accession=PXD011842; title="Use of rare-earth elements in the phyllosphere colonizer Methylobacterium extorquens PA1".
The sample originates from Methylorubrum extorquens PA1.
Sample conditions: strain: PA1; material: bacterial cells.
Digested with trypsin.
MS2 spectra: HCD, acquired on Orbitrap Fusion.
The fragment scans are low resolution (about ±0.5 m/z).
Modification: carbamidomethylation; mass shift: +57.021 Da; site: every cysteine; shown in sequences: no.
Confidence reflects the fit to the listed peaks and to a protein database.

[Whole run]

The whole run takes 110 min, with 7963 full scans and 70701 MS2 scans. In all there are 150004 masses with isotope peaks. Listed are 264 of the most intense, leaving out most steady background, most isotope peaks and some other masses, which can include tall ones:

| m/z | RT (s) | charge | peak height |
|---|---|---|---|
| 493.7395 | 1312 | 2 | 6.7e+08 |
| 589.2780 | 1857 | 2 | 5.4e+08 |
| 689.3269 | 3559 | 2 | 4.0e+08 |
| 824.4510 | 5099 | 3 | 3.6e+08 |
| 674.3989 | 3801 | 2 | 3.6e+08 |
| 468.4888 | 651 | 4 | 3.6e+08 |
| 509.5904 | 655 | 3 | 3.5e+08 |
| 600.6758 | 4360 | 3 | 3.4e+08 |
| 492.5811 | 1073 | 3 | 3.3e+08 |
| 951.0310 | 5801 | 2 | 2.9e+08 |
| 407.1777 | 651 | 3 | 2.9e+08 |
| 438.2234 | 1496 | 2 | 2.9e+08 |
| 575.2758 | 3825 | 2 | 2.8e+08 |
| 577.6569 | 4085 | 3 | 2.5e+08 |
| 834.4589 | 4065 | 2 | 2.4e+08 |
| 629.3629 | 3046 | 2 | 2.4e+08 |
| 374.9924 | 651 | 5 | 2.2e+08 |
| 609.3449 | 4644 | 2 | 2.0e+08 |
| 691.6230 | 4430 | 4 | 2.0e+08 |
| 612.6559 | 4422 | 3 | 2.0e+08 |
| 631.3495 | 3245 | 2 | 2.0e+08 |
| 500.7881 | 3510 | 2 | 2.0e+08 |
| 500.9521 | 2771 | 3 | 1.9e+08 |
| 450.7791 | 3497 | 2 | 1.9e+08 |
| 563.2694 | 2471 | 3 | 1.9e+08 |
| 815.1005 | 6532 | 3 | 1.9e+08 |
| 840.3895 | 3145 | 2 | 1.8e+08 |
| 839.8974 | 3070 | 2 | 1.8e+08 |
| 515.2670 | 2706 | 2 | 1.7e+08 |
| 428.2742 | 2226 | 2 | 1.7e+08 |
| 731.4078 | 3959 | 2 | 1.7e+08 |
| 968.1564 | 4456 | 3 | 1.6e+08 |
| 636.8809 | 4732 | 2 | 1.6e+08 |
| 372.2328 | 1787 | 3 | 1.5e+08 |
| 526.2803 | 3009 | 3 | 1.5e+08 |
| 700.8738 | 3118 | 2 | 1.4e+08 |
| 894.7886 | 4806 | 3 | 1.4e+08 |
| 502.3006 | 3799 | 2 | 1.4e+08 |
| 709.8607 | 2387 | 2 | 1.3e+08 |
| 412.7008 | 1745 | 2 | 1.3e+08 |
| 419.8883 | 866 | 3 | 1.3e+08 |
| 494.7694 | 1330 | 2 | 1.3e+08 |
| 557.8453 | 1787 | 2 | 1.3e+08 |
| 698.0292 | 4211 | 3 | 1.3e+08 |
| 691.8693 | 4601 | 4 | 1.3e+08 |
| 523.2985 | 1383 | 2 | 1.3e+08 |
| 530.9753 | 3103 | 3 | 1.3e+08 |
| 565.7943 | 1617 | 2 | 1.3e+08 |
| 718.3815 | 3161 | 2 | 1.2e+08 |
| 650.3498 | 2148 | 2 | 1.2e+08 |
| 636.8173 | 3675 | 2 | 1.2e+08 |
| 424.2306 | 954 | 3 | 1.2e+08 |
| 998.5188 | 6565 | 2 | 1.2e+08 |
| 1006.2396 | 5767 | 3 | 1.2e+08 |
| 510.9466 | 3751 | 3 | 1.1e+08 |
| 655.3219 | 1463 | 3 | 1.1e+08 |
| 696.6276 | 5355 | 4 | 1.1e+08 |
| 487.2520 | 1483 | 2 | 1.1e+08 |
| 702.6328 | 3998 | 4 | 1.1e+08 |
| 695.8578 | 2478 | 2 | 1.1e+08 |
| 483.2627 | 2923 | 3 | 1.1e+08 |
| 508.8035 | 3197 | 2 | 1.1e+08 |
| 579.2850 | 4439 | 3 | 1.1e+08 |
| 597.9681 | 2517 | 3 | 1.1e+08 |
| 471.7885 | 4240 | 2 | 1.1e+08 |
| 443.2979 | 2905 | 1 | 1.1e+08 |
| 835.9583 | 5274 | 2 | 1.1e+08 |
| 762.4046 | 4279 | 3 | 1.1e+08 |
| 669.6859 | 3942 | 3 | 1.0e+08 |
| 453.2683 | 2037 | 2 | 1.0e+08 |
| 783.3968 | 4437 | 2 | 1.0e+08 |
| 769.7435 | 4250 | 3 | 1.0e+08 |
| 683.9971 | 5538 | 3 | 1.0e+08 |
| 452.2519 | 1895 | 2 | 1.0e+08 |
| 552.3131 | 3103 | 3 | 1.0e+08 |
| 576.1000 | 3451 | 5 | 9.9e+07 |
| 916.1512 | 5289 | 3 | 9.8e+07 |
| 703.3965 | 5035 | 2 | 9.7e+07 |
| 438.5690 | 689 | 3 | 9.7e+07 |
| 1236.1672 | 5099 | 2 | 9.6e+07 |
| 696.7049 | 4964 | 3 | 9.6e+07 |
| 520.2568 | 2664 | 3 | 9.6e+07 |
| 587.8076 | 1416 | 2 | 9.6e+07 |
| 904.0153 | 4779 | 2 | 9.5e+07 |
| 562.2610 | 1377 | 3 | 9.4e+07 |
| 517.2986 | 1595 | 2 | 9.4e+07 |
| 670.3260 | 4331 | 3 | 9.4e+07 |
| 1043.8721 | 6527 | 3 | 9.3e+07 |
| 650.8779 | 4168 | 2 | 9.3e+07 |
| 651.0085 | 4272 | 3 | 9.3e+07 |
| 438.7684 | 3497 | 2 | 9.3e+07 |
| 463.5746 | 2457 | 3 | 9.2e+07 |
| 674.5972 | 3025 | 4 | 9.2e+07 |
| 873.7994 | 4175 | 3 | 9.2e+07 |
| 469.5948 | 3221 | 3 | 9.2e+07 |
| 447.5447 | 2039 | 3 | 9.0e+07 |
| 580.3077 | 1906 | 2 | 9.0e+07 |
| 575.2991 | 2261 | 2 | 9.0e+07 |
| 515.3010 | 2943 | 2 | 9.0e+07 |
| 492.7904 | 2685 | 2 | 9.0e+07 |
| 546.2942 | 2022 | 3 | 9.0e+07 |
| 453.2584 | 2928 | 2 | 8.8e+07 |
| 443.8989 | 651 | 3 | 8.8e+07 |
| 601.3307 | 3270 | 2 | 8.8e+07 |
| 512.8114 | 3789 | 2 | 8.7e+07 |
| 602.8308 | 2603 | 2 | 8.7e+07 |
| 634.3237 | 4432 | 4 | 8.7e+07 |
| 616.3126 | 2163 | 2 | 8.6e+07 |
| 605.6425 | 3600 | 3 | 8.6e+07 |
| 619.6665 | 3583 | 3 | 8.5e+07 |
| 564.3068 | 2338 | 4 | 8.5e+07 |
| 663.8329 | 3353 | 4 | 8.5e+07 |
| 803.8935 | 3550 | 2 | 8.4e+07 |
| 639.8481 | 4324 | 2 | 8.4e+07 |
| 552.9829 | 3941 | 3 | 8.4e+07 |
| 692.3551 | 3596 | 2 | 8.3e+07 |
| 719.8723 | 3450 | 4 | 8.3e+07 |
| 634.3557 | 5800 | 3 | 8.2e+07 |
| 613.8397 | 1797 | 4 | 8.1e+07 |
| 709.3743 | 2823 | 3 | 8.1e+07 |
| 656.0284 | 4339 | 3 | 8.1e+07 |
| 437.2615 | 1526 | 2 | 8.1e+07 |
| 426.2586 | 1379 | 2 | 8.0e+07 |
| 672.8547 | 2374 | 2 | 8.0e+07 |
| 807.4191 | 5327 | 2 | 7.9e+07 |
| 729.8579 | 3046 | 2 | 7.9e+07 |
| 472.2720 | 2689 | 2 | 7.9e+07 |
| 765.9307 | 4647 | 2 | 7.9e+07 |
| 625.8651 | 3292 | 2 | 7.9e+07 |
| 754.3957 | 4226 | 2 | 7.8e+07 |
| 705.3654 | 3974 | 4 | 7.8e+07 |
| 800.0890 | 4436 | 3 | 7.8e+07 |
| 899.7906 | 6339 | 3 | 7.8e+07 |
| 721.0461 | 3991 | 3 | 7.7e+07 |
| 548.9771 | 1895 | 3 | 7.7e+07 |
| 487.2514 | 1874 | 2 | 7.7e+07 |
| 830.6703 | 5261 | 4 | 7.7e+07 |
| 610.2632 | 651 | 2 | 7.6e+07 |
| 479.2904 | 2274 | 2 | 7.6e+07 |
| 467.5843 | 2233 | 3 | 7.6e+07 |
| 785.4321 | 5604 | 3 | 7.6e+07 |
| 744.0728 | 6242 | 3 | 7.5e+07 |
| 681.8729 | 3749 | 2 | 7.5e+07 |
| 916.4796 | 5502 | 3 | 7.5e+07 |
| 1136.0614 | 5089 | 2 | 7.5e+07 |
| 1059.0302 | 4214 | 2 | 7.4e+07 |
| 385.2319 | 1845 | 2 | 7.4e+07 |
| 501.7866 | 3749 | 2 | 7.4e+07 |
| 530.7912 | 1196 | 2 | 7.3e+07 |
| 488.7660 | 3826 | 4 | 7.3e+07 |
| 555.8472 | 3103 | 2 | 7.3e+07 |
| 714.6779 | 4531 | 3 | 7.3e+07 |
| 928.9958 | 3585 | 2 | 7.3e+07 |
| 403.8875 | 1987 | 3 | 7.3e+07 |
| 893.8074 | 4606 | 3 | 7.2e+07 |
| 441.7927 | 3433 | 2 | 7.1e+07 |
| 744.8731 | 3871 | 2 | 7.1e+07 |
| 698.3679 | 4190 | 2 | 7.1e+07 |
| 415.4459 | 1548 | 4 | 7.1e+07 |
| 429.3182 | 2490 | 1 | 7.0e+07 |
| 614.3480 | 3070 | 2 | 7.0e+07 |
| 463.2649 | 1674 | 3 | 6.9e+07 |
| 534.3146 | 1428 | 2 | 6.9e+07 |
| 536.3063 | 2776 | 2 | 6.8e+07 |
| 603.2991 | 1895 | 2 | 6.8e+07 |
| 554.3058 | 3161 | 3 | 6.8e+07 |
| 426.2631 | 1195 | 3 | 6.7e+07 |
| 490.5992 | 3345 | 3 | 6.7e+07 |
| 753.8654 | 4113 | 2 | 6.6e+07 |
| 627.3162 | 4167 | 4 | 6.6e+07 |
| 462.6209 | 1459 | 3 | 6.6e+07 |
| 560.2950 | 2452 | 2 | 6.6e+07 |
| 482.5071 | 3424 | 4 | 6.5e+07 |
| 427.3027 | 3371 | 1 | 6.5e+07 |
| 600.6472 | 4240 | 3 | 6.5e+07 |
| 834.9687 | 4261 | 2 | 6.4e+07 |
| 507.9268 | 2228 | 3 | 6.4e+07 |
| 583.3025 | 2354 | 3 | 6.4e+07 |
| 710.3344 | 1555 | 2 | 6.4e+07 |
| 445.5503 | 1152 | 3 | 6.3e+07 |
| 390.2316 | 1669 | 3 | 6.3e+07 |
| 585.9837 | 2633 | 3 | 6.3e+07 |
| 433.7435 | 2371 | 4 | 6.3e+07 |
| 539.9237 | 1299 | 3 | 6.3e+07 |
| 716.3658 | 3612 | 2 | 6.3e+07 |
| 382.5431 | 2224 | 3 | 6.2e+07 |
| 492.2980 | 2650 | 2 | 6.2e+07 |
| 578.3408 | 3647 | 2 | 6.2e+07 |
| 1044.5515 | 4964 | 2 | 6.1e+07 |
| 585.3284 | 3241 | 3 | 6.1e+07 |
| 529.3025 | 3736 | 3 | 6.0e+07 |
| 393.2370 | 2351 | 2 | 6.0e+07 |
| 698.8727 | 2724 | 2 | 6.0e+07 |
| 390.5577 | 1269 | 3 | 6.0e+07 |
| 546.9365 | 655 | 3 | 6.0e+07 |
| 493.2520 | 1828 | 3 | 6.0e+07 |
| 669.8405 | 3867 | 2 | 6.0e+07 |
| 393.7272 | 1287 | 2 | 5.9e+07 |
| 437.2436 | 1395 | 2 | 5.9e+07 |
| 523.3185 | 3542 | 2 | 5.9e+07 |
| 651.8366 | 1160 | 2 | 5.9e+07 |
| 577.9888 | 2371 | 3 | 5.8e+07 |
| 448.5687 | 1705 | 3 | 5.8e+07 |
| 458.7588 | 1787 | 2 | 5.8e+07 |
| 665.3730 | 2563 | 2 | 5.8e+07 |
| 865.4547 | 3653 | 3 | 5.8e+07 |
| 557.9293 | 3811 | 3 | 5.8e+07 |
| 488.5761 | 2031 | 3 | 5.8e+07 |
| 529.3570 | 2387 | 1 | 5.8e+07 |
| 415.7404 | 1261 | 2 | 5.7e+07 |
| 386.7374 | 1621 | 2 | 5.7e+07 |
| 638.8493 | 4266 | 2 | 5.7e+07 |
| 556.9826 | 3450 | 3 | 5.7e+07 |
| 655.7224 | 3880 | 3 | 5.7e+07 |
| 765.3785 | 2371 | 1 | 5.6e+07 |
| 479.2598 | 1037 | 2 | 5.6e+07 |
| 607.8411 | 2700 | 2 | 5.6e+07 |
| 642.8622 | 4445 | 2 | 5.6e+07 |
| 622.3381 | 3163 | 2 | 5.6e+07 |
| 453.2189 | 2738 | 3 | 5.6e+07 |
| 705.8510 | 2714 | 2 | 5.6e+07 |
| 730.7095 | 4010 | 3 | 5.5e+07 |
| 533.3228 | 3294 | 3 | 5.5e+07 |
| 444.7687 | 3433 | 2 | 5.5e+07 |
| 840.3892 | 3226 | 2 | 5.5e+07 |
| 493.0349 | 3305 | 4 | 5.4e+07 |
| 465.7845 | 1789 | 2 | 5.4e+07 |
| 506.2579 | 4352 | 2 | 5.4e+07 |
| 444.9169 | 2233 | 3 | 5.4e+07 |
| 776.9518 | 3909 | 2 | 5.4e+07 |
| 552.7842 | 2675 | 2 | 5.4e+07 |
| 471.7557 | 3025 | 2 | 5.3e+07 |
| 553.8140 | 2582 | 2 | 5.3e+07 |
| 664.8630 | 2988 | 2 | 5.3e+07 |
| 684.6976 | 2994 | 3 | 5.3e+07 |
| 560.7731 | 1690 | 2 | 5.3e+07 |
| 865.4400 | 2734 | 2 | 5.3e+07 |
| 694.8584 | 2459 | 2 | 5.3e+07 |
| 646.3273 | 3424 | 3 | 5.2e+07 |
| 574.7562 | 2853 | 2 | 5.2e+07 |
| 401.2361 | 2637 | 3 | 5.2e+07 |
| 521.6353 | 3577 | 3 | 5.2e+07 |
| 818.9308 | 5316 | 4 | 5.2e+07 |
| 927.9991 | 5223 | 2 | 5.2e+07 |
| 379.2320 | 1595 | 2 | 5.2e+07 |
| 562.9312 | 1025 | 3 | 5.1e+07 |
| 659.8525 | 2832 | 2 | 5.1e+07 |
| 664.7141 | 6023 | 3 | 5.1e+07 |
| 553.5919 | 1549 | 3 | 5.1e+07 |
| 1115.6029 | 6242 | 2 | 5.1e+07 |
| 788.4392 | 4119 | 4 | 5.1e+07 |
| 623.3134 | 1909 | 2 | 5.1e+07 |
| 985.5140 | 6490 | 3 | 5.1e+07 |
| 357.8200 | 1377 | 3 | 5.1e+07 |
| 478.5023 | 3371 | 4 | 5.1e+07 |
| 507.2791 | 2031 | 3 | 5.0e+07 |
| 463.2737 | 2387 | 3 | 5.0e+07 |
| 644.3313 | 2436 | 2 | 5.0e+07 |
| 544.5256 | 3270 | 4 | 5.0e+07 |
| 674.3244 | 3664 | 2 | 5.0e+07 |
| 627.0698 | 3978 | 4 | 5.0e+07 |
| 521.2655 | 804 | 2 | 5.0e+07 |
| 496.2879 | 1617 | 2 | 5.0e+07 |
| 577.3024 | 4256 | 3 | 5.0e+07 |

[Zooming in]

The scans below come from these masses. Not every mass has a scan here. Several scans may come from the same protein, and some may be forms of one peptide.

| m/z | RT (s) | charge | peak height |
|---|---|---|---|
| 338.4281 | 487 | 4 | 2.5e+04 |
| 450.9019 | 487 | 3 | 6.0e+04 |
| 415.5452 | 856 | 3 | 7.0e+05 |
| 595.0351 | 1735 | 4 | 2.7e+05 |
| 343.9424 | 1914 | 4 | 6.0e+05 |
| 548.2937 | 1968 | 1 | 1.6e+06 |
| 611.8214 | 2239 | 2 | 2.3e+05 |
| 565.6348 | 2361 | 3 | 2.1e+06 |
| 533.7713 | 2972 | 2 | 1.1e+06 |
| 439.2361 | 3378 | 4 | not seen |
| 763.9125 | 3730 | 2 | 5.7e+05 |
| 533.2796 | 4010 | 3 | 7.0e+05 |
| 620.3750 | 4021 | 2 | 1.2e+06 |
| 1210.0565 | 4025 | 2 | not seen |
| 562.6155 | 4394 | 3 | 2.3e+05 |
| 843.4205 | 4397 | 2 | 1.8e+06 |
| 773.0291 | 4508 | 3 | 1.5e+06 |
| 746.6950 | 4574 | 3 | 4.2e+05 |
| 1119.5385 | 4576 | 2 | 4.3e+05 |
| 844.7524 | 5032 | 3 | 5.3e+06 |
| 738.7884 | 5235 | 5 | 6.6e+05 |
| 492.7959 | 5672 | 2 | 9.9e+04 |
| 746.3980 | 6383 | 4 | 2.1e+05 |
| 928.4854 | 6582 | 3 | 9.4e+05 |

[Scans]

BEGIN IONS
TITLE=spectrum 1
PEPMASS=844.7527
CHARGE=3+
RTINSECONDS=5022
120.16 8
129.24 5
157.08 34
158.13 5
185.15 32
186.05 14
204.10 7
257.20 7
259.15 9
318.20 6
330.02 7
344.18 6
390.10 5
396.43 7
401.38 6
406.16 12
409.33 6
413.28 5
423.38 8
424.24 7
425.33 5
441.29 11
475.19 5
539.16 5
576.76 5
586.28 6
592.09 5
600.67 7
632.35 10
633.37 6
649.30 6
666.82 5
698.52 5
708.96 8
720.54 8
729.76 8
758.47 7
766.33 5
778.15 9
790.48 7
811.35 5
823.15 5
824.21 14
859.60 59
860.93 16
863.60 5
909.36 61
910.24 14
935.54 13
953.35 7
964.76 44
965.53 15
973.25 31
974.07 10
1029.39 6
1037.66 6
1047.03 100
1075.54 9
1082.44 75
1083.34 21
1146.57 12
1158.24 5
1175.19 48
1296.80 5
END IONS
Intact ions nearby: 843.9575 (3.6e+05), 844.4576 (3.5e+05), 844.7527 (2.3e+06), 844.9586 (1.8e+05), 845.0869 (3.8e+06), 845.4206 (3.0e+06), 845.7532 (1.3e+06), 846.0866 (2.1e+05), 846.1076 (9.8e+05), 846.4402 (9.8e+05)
Peak labels:
  204.10 y2
  406.16 y4
  632.35 y6
  790.48 y8
  1075.54 y10
  708.96 y13 2+
  766.33 y14 2+
  824.21 y15 2+
  859.60 y16 2+
  909.36 y17 2+
  973.25 y18 2+
  1082.44 y20 2+
  185.15 b2
  441.29 b5
  318.20 y3-NH3
  1037.66 y19-H2O 2+
  720.54 b14-H2O 2+
  157.08 a2
  413.28 a5
  120.16 imm(F)
Best hit: ALGQAFQVADDILDREASPEAMGK (99%)
Protein: Probable farnesyl diphosphate synthase (ispA, A0A2N9ARG6, Methylorubrum extorquens)

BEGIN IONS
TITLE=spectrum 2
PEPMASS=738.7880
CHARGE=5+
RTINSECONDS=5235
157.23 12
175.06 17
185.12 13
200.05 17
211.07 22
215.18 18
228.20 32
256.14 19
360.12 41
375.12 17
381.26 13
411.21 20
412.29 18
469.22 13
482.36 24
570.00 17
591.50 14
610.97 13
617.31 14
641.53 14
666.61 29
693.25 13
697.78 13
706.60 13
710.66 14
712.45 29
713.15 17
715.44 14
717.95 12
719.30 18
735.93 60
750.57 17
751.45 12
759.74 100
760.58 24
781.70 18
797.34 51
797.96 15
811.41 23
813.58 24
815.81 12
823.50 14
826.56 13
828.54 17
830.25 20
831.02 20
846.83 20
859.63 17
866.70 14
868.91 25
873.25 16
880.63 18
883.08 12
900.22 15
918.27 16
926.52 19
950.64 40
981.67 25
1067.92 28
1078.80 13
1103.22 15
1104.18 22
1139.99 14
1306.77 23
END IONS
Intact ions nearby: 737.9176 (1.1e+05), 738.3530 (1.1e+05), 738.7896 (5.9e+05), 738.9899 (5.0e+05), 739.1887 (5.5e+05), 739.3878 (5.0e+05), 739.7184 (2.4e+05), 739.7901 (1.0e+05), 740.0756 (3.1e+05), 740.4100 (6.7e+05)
Peak labels:
  175.06 y1
  411.21 y3
  482.36 y4
  666.61 y6
  813.58 y7
  926.52 y8
  570.00 y10 2+
  1306.77 y12
  717.95 y13 2+
  981.67 y18 2+
  712.45 y20 3+
  1103.22 y21 2+
  759.74 y22 3+
  797.34 y23 3+
  228.20 b2
  375.12 b3
  715.44 b7
Best hit: LNFPGDAQPFDVIAAGDEAAQKKPAPDIFALAVHR (99%)
Protein: HAD-IA family hydrolase (KEC54_04960, A0AAX3WHA3, Methylorubrum extorquens)

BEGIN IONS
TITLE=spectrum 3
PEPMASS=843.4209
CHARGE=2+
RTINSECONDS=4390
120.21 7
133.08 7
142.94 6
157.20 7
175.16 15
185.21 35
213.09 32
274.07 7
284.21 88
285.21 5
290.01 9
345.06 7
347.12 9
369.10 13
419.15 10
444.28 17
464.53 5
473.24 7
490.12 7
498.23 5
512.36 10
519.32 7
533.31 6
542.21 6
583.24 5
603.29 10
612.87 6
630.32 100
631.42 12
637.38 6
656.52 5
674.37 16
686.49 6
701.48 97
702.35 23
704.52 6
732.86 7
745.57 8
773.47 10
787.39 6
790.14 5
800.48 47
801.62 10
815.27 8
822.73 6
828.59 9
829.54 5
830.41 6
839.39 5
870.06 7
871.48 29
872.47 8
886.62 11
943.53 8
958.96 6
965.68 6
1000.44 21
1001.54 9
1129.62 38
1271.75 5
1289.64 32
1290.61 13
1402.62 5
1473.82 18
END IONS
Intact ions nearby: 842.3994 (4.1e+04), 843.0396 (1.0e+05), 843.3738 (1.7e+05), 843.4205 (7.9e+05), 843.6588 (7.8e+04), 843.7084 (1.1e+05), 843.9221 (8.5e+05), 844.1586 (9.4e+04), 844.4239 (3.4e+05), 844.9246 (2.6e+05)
Peak labels:
  175.16 y1
  290.01 y2
  347.12 y3
  533.31 y4
  630.32 y5
  701.48 y6
  800.48 y7
  871.48 y8
  1000.44 y9
  1129.62 y10
  1289.64 y11
  1402.62 y12
  1473.82 y13
  213.09 b2
  284.21 b3
  686.49 b6
  886.62 b8
  157.20 y1-H2O
  1271.75 y11-H2O
  185.21 a2
  631.42 y5 iso1
  702.35 y6 iso1
  801.62 y7 iso1
  872.47 y8 iso1
  1001.54 y9 iso1
  1290.61 y11 iso1
Best hit: LVALCEEAVAPWGDR (99%)
Protein: Probable farnesyl diphosphate synthase (ispA, A0A2N9ARG6, Methylorubrum extorquens)

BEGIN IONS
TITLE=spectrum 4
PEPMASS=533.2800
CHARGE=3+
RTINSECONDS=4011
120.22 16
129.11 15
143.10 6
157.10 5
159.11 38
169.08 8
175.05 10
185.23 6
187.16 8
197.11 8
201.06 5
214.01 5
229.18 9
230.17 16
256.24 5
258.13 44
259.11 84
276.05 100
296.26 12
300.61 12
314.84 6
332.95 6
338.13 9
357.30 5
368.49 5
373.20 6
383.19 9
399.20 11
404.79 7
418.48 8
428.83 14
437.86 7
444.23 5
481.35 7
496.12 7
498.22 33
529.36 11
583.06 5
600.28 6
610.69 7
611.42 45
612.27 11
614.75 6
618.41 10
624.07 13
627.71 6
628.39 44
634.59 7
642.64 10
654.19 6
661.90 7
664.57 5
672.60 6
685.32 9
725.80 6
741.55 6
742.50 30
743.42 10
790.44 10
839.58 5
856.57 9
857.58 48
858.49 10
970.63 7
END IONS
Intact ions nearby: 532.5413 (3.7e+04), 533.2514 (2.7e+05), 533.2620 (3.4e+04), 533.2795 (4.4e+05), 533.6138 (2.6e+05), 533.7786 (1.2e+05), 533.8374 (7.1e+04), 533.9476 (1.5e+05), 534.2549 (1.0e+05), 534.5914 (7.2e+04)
Peak labels:
  175.05 y1
  338.13 y2
  498.22 y3
  611.42 y4
  742.50 y5
  857.58 y6
  529.36 b5
  628.39 b6
  314.84 b6 2+
  741.55 b7
  856.57 b8
  428.83 b8 2+
  157.10 y1-H2O
  187.16 b2-H2O
  120.22 imm(F)
  612.27 y4 iso1
  743.42 y5 iso1
  858.49 y6 iso1
Best hit: FGKPVVIDMLCYR (99%)
Protein: 2-oxoglutarate dehydrogenase E1 component (KEC54_09435, A0AAX3WMK6, Methylorubrum extorquens)

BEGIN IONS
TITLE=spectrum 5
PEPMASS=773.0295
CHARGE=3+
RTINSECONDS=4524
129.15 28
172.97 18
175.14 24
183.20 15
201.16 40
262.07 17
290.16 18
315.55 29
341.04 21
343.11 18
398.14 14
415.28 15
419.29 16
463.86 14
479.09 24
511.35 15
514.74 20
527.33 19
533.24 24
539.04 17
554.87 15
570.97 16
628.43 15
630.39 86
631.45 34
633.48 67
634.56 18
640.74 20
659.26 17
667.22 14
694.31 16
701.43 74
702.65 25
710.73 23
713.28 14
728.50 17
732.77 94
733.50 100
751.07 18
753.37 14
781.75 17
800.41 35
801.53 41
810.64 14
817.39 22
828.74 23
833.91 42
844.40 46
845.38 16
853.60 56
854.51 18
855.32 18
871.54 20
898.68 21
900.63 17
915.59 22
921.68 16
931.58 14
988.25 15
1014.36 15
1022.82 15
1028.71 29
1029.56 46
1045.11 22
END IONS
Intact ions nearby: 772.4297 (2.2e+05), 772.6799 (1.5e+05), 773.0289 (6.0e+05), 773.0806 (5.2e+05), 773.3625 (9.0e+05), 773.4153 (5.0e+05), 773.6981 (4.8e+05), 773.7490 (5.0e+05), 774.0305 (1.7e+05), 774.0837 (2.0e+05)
Compared with scan 3, the neutral mass is about 631.24 Da heavier. The peaks in common include that scan's y1, y2, y4, y5, y6, y7 and y8. Moved by the same mass: that scan's b3 to 915.59 (b8 here).
Peak labels:
  175.14 y1
  290.16 y2
  533.24 y4
  630.39 y5
  701.43 y6
  800.41 y7
  871.54 y8
  921.68 y16 2+
  201.16 b2
  915.59 b8
  1028.71 b9
  514.74 b9 2+
  659.26 b11 2+
  183.20 b2-H2O
  343.11 b3-H2O
  844.40 b7 or b15 2+
  631.45 y5 iso1
Best hit: AECDRLVALCEEAVAPWGDR (99%)
Protein: Probable farnesyl diphosphate synthase (ispA, A0A2N9ARG6, Methylorubrum extorquens)

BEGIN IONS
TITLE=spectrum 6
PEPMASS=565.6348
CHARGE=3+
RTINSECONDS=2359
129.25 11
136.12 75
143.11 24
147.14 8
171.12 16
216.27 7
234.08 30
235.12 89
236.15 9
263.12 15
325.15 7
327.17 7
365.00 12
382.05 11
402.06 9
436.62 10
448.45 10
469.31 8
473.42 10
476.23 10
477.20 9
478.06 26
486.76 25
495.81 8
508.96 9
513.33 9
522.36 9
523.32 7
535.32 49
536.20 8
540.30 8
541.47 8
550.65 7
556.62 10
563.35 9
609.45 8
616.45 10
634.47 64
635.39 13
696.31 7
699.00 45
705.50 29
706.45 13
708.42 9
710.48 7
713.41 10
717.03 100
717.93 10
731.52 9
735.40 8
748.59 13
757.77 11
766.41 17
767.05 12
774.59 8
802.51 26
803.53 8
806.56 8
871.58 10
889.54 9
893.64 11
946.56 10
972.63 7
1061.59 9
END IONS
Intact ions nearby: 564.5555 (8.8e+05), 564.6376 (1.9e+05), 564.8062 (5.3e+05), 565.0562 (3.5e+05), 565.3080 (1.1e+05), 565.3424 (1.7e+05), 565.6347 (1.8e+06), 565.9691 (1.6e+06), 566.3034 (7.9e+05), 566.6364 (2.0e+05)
Peak labels:
  147.14 y1
  234.08 y2
  535.32 y5
  634.47 y6
  705.50 y7
  806.56 y8
  893.64 y9
  717.03 y15 2+
  263.12 b2
  476.23 b4
  802.51 b8
  402.06 b8 2+
  889.54 b9
  495.81 b10 2+
  1061.59 b11
  609.45 b13 2+
  216.27 y2-H2O
  713.41 b7-H2O
  972.63 b10-H2O
  522.36 b11-H2O 2+
  235.12 a2
  616.45 y6-H2O or a6
  731.52 b15 2+ or b7
  136.12 imm(Y)
  536.20 y5 iso1
  635.39 y6 iso1
  706.45 y7 iso1
  803.53 b8 iso1
Best hit: YVGRPASASTAVGLMSK (99%)
Protein: 2-oxoglutarate dehydrogenase E1 component (KEC54_09435, A0AAX3WMK6, Methylorubrum extorquens)

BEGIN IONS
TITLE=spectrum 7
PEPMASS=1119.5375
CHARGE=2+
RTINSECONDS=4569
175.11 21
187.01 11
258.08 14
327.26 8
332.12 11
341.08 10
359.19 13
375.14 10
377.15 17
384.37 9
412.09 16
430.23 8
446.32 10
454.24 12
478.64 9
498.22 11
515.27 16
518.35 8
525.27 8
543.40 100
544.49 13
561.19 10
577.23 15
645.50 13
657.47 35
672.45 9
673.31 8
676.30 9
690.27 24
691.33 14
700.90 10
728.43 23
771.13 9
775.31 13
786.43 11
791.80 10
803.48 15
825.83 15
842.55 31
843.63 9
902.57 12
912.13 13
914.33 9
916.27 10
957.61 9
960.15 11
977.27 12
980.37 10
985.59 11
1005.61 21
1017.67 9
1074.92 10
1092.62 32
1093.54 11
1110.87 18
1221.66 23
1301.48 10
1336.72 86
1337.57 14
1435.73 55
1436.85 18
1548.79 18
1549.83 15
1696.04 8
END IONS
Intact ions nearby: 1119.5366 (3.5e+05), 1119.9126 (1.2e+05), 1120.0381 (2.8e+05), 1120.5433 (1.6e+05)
Peak labels:
  175.11 y1
  446.32 y4
  543.40 y5
  657.47 y6
  728.43 y7
  842.55 y8
  1005.61 y9
  1092.62 y10
  1221.66 y11
  1336.72 y12
  1435.73 y13
  1548.79 y14
  1696.04 y15
  977.27 y18 2+
  690.27 b7
  803.48 b8
  902.57 b9
  1017.67 b10
  454.24 b5-H2O
  525.27 b6-H2O
  672.45 b7-H2O
  258.08 a3
  515.27 a6
  1110.87 parent-H2O 2+
  544.49 y5 iso1
  691.33 b7 iso1
  843.63 y8 iso1
  1093.54 y10 iso1
  1337.57 y12 iso1
  1436.85 y13 iso1
  1549.83 y14 iso1
Best hit: IGDGEAFLVDESYNANPASIR (99%)
Protein: UDP-N-acetylmuramoyl-tripeptide--D-alanyl-D-alanine ligase (murF, A0AAX3WEB3, Methylorubrum extorquens)

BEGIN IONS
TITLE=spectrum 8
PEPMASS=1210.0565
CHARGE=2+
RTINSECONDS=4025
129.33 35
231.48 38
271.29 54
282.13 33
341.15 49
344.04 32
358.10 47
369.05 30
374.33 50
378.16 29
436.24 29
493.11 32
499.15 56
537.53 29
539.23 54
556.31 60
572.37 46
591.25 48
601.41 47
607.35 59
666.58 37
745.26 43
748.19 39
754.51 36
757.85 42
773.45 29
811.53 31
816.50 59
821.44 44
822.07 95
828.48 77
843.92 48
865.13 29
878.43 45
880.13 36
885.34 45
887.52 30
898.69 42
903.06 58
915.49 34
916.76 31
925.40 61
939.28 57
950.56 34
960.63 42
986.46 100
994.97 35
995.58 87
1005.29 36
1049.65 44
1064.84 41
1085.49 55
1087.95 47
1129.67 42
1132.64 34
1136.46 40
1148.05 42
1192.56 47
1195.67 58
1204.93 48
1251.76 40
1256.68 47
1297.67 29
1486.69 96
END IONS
Peak labels:
  436.24 y4
  537.53 y5
  748.19 y14 2+
  816.50 y15 2+
  994.97 y18 2+
  925.40 b8
  1085.49 b9
  1256.68 b11
  1486.69 b13
  271.29 y3-H2O
Best hit: MVEAPIFHCNGDDPEAVTFAAK (90%)
Protein: 2-oxoglutarate dehydrogenase E1 component (KEC54_09435, A0AAX3WMK6, Methylorubrum extorquens)

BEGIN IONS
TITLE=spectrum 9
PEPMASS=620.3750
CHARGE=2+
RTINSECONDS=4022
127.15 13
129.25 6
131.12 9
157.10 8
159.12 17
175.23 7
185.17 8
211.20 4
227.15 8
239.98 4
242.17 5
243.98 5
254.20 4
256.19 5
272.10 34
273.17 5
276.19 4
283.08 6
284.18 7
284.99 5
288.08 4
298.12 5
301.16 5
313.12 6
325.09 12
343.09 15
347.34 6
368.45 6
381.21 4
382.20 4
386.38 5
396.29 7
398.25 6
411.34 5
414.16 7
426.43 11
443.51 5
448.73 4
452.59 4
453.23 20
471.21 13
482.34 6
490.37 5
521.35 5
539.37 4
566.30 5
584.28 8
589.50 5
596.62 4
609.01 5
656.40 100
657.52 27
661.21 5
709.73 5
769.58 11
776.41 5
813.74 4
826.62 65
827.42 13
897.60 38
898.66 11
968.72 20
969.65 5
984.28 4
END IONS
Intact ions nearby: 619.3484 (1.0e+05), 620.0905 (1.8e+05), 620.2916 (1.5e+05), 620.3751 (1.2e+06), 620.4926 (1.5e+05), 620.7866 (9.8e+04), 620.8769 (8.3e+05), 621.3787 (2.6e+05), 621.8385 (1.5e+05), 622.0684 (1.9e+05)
Peak labels:
  175.23 y1
  276.19 y2
  347.34 y3
  656.40 y6
  769.58 y7
  826.62 y8
  897.60 y9
  968.72 y10
  159.12 b2
  272.10 b3
  343.09 b4
  414.16 b5
  471.21 b6
  584.28 b7
  157.10 y1-H2O
  254.20 b3-H2O
  325.09 b4-H2O
  396.29 b5-H2O
  453.23 b6-H2O
  566.30 b7-H2O
  131.12 a2
  386.38 a5
  657.52 y6 iso1
  827.42 y8 iso1
  898.66 y9 iso1
  969.65 y10 iso1
Best hit: SALAAGLPVLATR (99%)
Protein: HAD-IA family hydrolase (KEC54_04960, A0AAX3WHA3, Methylorubrum extorquens)

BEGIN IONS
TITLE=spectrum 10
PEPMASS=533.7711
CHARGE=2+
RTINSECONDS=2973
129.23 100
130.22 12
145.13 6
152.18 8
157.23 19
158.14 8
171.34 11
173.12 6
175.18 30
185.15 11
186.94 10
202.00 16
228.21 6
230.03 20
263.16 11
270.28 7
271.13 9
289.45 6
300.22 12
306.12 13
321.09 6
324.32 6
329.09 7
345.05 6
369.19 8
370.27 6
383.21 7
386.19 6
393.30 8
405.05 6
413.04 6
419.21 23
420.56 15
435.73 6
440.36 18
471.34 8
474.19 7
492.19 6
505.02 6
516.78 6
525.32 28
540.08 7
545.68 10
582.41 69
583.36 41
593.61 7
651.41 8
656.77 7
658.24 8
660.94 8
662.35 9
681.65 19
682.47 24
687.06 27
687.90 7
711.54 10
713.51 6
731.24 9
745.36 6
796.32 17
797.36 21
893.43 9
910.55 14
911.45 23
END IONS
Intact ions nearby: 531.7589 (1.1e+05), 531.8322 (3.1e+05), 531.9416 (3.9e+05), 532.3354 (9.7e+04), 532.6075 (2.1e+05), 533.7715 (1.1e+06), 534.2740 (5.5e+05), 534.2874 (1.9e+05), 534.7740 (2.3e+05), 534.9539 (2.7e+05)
Peak labels:
  175.18 y1
  306.12 y2
  419.21 y3
  582.41 y4
  681.65 y5
  796.32 y6
  910.55 y7
  271.13 b3
  386.19 b4
  893.43 y7-NH3
  369.19 b4-NH3
  129.23 a2
  157.23 b2 or y1-H2O
Best hit: GVNDVYLMR (99%)
Protein: 2-oxoglutarate dehydrogenase E1 component (KEC54_09435, A0AAX3WMK6, Methylorubrum extorquens)

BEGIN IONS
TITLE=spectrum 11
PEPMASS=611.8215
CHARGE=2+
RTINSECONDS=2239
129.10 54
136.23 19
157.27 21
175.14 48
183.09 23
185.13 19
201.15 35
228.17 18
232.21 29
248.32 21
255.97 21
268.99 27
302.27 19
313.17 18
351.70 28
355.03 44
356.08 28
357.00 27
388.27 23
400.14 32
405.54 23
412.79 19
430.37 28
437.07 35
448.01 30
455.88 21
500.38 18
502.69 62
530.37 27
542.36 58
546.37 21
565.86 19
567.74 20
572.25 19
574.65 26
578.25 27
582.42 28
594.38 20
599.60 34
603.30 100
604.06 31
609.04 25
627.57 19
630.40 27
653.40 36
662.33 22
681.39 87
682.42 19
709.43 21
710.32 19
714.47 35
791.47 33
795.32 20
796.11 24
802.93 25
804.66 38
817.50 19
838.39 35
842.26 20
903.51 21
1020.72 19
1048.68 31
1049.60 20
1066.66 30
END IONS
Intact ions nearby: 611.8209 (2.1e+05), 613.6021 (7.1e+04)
Relative to scan 10, this peptide measures about 156.10 Da heavier. Recurring here: that scan's y1, y4 and y5. Moved by the same mass: scan 10's b4 to 542.36 (b5 here), y7 to 1066.66 (y9 here).
Peak labels:
  175.14 y1
  582.42 y4
  681.39 y5
  455.88 y7 2+
  1066.66 y9
  313.17 b3
  542.36 b5
  804.66 b7
  1048.68 b9
  157.27 y1-H2O
  129.10 a1
  603.30 parent-H2O 2+
  136.23 imm(Y)
  682.42 y5 iso1
  1049.60 b9 iso1
Best hit: RGVNDVYLMR (99%)
Protein: 2-oxoglutarate dehydrogenase E1 component (KEC54_09435, A0AAX3WMK6, Methylorubrum extorquens)

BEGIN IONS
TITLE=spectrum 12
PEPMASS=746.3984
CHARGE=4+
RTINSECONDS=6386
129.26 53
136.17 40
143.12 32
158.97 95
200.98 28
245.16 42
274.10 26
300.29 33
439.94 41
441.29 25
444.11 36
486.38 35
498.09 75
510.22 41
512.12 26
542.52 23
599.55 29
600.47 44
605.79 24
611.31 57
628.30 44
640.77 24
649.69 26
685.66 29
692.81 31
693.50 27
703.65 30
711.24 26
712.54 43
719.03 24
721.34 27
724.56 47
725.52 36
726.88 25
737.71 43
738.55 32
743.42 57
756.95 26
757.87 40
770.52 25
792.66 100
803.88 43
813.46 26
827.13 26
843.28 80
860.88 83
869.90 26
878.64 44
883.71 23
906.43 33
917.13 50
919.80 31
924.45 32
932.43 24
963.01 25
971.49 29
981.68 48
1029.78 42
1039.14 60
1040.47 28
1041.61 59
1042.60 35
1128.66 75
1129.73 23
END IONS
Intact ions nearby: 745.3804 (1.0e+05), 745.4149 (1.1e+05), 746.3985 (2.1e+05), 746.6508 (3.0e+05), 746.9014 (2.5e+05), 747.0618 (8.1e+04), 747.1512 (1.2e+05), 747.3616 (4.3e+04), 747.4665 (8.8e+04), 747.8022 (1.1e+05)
Peak labels:
  498.09 y4
  611.31 y5
  724.56 y6
  924.45 y8
  981.68 y9
  1128.66 y10
  756.95 y14 2+
  792.66 y15 2+
  843.28 y16 2+
  878.64 y17 2+
  743.42 y21 3+
  136.17 b3 2+
  600.47 b6
  813.46 b9
  1041.61 b11
  726.88 b15-H2O 2+
  827.13 b17-H2O 2+
  883.71 b18-H2O 2+
  971.49 y18 2+ or y28 3+
  158.97 imm(W)
  1042.60 b11 iso1
  1129.73 y10 iso1
Best hit: AKAVETGVGIDWATAEALAFGSLLIEGHR (99%)
Protein: 2-oxoglutarate dehydrogenase E1 component (KEC54_09435, A0AAX3WMK6, Methylorubrum extorquens)

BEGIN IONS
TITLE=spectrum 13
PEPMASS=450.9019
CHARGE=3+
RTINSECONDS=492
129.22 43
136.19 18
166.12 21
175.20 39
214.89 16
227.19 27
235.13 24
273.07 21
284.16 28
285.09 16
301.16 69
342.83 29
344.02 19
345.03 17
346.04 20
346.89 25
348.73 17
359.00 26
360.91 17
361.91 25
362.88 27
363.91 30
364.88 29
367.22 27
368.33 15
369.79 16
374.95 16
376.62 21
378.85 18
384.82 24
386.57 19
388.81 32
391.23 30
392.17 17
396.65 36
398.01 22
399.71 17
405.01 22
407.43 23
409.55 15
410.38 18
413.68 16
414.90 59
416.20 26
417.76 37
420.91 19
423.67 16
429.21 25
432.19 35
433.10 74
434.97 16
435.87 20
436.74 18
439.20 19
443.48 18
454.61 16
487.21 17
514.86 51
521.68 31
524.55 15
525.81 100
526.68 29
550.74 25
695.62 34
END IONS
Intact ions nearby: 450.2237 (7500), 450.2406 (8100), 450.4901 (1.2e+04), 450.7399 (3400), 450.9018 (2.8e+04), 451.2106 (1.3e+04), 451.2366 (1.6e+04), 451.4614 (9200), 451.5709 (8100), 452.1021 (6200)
Peak labels:
  175.20 y1
  416.20 y3
  487.21 y4
  695.62 y6
  525.81 y9 2+
  396.65 y10 3+
  301.16 b2
  433.10 b7 2+
Best hit: YHPEEAHALKR (98%)
Protein: HAD-IA family hydrolase (KEC54_04960, A0AAX3WHA3, Methylorubrum extorquens)

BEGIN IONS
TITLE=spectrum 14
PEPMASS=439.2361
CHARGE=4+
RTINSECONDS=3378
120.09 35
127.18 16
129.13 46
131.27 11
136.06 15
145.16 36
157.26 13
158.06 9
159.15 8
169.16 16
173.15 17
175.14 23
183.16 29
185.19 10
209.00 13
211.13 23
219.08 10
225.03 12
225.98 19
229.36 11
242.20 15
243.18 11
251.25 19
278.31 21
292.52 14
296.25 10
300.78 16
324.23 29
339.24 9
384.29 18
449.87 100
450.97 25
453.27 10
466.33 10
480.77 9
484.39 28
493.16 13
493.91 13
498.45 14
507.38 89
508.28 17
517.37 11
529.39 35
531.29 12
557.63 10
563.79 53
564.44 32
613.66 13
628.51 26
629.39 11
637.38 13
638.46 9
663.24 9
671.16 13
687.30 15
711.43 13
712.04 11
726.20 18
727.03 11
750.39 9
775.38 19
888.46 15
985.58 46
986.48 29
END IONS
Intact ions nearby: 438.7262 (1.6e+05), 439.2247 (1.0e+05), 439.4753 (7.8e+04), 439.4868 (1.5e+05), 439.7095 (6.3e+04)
Relative to scan 4, the neutral mass is about 156.10 Da heavier. Recurring here: scan 4's b5, b6 and y1.
Peak labels:
  175.14 y1
  449.87 y6 2+
  507.38 y7 2+
  563.79 y8 2+
  613.66 y9 2+
  663.24 y10 2+
  711.43 y11 2+
  775.38 y12 2+
  529.39 b5
  628.51 b6
  637.38 y4-NH3
  750.39 y5-NH3
  120.09 imm(F)
  136.06 imm(Y)
  629.39 b6 iso1
Best hit: FGKPVVIDMLCYRR (99%)
Protein: 2-oxoglutarate dehydrogenase E1 component (KEC54_09435, A0AAX3WMK6, Methylorubrum extorquens)

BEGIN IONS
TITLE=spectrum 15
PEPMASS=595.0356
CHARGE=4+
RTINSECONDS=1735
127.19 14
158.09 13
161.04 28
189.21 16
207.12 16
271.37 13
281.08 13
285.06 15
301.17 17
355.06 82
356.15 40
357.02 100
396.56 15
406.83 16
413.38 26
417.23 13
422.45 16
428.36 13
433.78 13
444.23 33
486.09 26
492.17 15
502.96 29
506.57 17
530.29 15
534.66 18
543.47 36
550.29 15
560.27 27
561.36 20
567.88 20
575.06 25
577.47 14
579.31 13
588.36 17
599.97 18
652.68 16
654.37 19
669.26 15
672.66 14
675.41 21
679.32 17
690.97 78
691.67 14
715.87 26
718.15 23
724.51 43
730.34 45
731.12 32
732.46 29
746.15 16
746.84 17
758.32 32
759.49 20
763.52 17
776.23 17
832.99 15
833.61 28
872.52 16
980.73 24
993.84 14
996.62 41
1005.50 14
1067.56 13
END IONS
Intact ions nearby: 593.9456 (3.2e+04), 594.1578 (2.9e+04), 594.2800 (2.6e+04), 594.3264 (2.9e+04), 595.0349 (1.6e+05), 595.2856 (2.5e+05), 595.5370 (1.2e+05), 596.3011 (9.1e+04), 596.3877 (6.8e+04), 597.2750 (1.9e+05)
Peak labels:
  413.38 y3
  560.27 y4
  675.41 y5
  732.46 y6
  833.61 y7
  1067.56 y9
  832.99 y15 2+
  980.73 y18 2+
  189.21 b2
  691.67 y12 2+ or b14 2+
  996.62 y8 or b10
Best hit: TSTQASHPSVKADAYTGDFTHR (99%)
Protein: Probable farnesyl diphosphate synthase (ispA, A0A2N9ARG6, Methylorubrum extorquens)

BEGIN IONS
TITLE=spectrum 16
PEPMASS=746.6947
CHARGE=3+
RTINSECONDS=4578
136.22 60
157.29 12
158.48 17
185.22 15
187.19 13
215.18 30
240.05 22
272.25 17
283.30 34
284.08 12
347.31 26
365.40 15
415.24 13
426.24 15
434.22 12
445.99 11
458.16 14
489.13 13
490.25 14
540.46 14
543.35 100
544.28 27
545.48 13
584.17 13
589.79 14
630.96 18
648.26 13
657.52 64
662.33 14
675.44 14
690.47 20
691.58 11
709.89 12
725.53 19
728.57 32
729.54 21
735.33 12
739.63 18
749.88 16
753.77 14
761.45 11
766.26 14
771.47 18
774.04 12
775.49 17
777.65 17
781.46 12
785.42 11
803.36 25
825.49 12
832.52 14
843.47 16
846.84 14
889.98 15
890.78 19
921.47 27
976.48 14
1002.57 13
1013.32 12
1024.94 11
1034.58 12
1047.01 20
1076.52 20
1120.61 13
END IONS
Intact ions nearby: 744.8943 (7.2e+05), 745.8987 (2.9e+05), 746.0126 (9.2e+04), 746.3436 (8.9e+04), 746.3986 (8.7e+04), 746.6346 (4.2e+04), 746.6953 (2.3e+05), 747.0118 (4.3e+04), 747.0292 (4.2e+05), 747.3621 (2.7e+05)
The same neutral mass as scan 7, in a different charge state and at about the same time. Shared peaks include scan 7's b7, y6 and y7.
Peak labels:
  657.52 y6
  728.57 y7
  1034.58 y19 2+
  690.47 b7
  825.49 y8-NH3
  272.25 y5 2+ or b6 2+
  543.35 b6 or y5
  136.22 imm(Y)
  691.58 b7 iso1
Best hit: IGDGEAFLVDESYNANPASIR (90%)
Protein: UDP-N-acetylmuramoyl-tripeptide--D-alanyl-D-alanine ligase (murF, A0AAX3WEB3, Methylorubrum extorquens)

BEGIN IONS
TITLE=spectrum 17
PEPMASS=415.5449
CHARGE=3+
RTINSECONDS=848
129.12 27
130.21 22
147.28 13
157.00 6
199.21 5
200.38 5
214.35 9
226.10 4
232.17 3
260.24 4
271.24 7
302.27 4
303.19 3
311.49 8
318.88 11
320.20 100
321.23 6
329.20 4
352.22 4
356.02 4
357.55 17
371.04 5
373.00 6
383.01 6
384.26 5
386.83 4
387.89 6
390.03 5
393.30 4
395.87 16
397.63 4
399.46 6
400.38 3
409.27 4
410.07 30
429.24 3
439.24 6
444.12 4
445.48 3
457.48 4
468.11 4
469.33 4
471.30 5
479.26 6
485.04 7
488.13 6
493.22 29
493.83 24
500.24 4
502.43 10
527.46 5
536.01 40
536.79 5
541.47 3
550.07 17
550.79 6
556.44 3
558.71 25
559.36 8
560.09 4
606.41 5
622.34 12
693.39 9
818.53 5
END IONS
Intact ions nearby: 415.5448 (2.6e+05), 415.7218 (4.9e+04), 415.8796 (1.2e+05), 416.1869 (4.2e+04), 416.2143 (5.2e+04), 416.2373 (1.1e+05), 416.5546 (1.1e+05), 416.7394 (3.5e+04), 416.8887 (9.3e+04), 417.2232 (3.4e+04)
Peak labels:
  387.89 y8 2+
  558.71 y12 2+
  271.24 b3
  471.30 b5
  536.01 b12 2+
  550.07 y12-H2O 2+
Best hit: QAAEAVAEAAGTR (30%) / other (70%)
Protein: VWA domain-containing protein (KEC54_04325, A0AAX3WK92, Methylorubrum extorquens), if the peptide is right

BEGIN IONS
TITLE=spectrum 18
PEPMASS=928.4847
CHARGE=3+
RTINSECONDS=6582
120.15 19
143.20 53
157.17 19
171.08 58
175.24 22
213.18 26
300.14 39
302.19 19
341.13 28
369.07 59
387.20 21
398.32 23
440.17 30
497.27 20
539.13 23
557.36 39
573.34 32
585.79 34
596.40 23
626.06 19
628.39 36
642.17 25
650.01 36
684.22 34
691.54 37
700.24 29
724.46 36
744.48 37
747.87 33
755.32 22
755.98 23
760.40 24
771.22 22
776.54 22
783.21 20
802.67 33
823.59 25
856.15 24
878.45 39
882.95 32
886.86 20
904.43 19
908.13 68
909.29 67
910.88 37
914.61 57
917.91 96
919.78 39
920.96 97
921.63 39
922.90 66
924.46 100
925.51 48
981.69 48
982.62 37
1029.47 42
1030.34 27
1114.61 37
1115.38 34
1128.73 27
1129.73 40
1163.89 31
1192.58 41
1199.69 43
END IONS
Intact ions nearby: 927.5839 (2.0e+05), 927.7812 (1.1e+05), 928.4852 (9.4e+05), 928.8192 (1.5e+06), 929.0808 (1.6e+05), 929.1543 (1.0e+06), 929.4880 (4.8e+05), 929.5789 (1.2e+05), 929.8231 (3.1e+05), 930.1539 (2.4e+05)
Against scan 12, this peptide measures about 199.13 Da lighter. Recurring here: that scan's y6, y8, y9, y10 and y17 2+.
Peak labels:
  175.24 y1
  369.07 y3
  724.46 y6
  924.46 y8
  981.69 y9
  1128.73 y10
  1199.69 y11
  878.45 y17 2+
  1029.47 y19 2+
  1163.89 y22 2+
  1192.58 y23 2+
  171.08 b2
  300.14 b3
  557.36 b6
  539.13 b6-H2O
  596.40 b7-H2O
  921.63 b19-H2O 2+
  143.20 a2
  120.15 imm(F)
  925.51 y8 iso1
  982.62 y9 iso1
Best hit: AVETGVGIDWATAEALAFGSLLIEGHR (99%)
Protein: 2-oxoglutarate dehydrogenase E1 component (KEC54_09435, A0AAX3WMK6, Methylorubrum extorquens)

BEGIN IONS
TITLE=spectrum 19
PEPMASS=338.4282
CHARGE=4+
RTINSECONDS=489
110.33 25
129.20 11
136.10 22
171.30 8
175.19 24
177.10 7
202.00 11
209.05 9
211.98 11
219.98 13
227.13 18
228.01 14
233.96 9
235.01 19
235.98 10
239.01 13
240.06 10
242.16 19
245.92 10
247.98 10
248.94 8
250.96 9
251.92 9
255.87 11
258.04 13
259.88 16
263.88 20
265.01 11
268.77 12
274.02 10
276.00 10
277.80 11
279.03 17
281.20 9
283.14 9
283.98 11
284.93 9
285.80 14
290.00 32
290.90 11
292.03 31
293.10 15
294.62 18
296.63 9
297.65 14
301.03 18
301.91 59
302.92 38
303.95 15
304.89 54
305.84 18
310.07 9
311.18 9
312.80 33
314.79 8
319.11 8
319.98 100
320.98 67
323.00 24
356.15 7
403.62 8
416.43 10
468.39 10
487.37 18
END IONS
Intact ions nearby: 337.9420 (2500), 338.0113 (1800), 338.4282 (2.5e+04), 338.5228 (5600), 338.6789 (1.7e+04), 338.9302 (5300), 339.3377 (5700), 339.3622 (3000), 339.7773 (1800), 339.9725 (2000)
The same neutral mass as scan 13, at another charge and at about the same time. Shared peaks include scan 13's b2, y1 and y4.
Peak labels:
  175.19 y1
  487.37 y4
  312.80 y5 2+
  301.03 b2
  468.39 b8 2+ or y8-H2O 2+
Best hit: YHPEEAHALKR (99%)
Protein: HAD-IA family hydrolase (KEC54_04960, A0AAX3WHA3, Methylorubrum extorquens)

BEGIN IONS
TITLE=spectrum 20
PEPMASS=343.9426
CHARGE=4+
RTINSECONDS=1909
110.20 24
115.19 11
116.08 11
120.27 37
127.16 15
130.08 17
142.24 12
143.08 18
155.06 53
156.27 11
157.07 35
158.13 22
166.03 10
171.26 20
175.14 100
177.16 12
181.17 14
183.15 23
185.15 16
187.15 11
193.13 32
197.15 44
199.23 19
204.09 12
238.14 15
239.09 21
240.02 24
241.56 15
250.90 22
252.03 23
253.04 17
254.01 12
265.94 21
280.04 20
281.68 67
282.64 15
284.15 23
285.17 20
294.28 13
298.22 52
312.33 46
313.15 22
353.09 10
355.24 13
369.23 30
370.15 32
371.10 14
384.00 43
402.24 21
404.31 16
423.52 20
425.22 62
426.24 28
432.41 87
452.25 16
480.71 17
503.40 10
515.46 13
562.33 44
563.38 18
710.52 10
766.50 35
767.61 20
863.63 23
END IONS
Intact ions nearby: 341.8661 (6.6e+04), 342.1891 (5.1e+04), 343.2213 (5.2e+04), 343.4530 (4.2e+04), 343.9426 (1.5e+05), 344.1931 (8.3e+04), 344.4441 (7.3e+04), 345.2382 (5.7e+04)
Peak labels:
  175.14 y1
  312.33 y2
  425.22 y3
  562.33 y4
  281.68 y4 2+
  766.50 y6
  384.00 y6 2+
  863.63 y7
  432.41 y7 2+
  480.71 y8 2+
  294.28 y2-H2O
  197.15 b2-H2O
  298.22 b3-H2O
  187.15 a2
  157.07 y1-H2O or y2 2+
  110.20 imm(H)
  120.27 imm(F)
  563.38 y4 iso1
  767.61 y6 iso1
Best hit: ITTPPPGFHLHR (99%)
Protein: 2-oxoglutarate dehydrogenase E1 component (KEC54_09435, A0AAX3WMK6, Methylorubrum extorquens)

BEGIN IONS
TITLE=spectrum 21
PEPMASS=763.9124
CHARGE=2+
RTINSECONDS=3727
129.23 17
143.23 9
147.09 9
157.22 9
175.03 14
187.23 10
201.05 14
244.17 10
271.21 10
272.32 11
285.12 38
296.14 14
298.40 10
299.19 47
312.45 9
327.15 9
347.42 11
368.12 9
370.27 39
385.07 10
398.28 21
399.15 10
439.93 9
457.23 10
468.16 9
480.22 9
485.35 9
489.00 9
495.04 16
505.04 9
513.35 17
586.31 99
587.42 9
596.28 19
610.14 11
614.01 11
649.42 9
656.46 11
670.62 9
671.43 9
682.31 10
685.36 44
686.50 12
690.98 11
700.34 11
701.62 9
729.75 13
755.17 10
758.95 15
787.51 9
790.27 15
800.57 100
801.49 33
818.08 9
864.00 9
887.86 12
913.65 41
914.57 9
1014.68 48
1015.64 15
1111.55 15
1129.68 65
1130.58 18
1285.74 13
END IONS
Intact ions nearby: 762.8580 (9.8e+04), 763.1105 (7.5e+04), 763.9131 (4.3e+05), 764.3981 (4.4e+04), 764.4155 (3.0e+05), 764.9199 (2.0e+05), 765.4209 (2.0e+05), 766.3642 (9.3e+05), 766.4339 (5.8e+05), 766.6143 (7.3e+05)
Peak labels:
  175.03 y1
  347.42 y3
  586.31 y6
  685.36 y7
  800.57 y8
  913.65 y9
  457.23 y9 2+
  1014.68 y10
  1129.68 y11
  1285.74 y13
  129.23 b2
  299.19 b4
  398.28 b5
  513.35 b6
  157.22 y1-H2O
  1111.55 y11-H2O
  596.28 b7-H2O
  271.21 a4
  370.27 a5
  485.35 a6
  755.17 parent-H2O 2+
  587.42 y6 iso1
  686.50 y7 iso1
  801.49 y8 iso1
  914.57 y9 iso1
  1015.64 y10 iso1
  1130.58 y11 iso1
Best hit: AGIGVDTIDVPAATAR (99%)
Protein: D-3-phosphoglycerate dehydrogenase (TK0001_5675, A0A2N9AY29, Methylorubrum extorquens)

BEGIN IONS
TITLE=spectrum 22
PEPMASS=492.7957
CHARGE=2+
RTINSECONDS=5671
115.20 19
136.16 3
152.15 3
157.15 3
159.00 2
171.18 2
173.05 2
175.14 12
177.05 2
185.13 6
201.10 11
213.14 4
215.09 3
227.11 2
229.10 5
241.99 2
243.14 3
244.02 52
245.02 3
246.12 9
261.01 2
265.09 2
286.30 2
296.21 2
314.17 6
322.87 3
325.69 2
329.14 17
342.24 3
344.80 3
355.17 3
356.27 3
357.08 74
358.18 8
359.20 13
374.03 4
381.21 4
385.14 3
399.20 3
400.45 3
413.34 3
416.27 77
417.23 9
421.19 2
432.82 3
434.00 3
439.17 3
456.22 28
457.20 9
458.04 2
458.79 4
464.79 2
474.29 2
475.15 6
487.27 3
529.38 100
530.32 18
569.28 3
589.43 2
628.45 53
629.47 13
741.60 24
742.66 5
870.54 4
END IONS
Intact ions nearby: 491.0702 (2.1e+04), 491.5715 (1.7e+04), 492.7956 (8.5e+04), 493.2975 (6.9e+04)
Peak labels:
  175.14 y1
  246.12 y2
  359.20 y3
  416.27 y4
  529.38 y5
  628.45 y6
  741.60 y7
  870.54 y8
  115.20 b1
  244.02 b2
  357.08 b3
  456.22 b4
  569.28 b5
  157.15 y1-H2O
  229.10 y2-NH3
  342.24 y3-NH3
  399.20 y4-NH3
  329.14 a3
  358.18 b3 iso1
  417.23 y4 iso1
  457.20 b4 iso1
  530.32 y5 iso1
  629.47 y6 iso1
  742.66 y7 iso1
Best hit: [+43.0058]-AELVLGLAR (85%) / other (15%)
Protein: Probable farnesyl diphosphate synthase (ispA, A0A2N9ARG6, Methylorubrum extorquens)

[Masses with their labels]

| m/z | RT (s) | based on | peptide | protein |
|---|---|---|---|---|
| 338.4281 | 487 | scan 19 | YHPEEAHALKR | HAD-IA family hydrolase (A0AAX3WHA3) |
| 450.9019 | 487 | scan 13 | YHPEEAHALKR | HAD-IA family hydrolase (A0AAX3WHA3) |
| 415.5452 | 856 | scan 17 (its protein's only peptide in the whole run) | QAAEAVAEAAGTR (only a guess) | VWA domain-containing protein (A0AAX3WK92), if the peptide is right (rests on one peptide) |
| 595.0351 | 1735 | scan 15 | TSTQASHPSVKADAYTGDFTHR | ispA |
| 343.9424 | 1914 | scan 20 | ITTPPPGFHLHR | 2-oxoglutarate dehydrogenase E1 component (A0AAX3WMK6) |
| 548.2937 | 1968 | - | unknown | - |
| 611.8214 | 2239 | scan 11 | RGVNDVYLMR | 2-oxoglutarate dehydrogenase E1 component (A0AAX3WMK6) |
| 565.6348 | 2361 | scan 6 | YVGRPASASTAVGLMSK | 2-oxoglutarate dehydrogenase E1 component (A0AAX3WMK6) |
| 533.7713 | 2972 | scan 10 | GVNDVYLMR | 2-oxoglutarate dehydrogenase E1 component (A0AAX3WMK6) |
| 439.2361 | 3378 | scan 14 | FGKPVVIDMLCYRR | 2-oxoglutarate dehydrogenase E1 component (A0AAX3WMK6) |
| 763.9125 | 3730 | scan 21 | AGIGVDTIDVPAATAR | D-3-phosphoglycerate dehydrogenase (A0A2N9AY29) |
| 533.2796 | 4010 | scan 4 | FGKPVVIDMLCYR | 2-oxoglutarate dehydrogenase E1 component (A0AAX3WMK6) |
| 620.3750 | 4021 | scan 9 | SALAAGLPVLATR | HAD-IA family hydrolase (A0AAX3WHA3) |
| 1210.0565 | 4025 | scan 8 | MVEAPIFHCNGDDPEAVTFAAK | 2-oxoglutarate dehydrogenase E1 component (A0AAX3WMK6) |
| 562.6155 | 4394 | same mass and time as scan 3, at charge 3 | LVALCEEAVAPWGDR | ispA |
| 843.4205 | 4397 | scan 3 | LVALCEEAVAPWGDR | ispA |
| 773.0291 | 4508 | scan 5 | AECDRLVALCEEAVAPWGDR | ispA |
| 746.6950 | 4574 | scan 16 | IGDGEAFLVDESYNANPASIR | murF |
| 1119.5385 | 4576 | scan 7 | IGDGEAFLVDESYNANPASIR | murF |
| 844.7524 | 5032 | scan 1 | ALGQAFQVADDILDREASPEAMGK | ispA |
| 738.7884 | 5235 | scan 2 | LNFPGDAQPFDVIAAGDEAAQKKPAPDIFALAVHR | HAD-IA family hydrolase (A0AAX3WHA3) |
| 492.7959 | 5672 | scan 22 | [+43.0058]-AELVLGLAR | ispA |
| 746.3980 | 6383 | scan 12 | AKAVETGVGIDWATAEALAFGSLLIEGHR | 2-oxoglutarate dehydrogenase E1 component (A0AAX3WMK6) |
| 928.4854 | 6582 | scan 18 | AVETGVGIDWATAEALAFGSLLIEGHR | 2-oxoglutarate dehydrogenase E1 component (A0AAX3WMK6) |

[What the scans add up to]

- Scans 1, 3, 5, 15 and 22: 5 peptides of Probable farnesyl diphosphate synthase (ispA, A0A2N9ARG6, Methylorubrum extorquens). These scans cover residues 2-23, 160-168, 238-261 and 285-304 of its 320 residues.
- Scans 2, 9, 13 and 19: 3 peptides of HAD-IA family hydrolase (KEC54_04960, A0AAX3WHA3, Methylorubrum extorquens). These scans cover residues 62-72, 131-165 and 185-197 of its 253 residues.
- Scans 4, 6, 8, 10, 11, 12, 14, 18 and 20: 9 peptides of 2-oxoglutarate dehydrogenase E1 component (KEC54_09435, A0AAX3WMK6, Methylorubrum extorquens). These scans cover residues 460-481, 490-503, 613-624, 634-662, 896-905 and 965-981 of its 996 residues.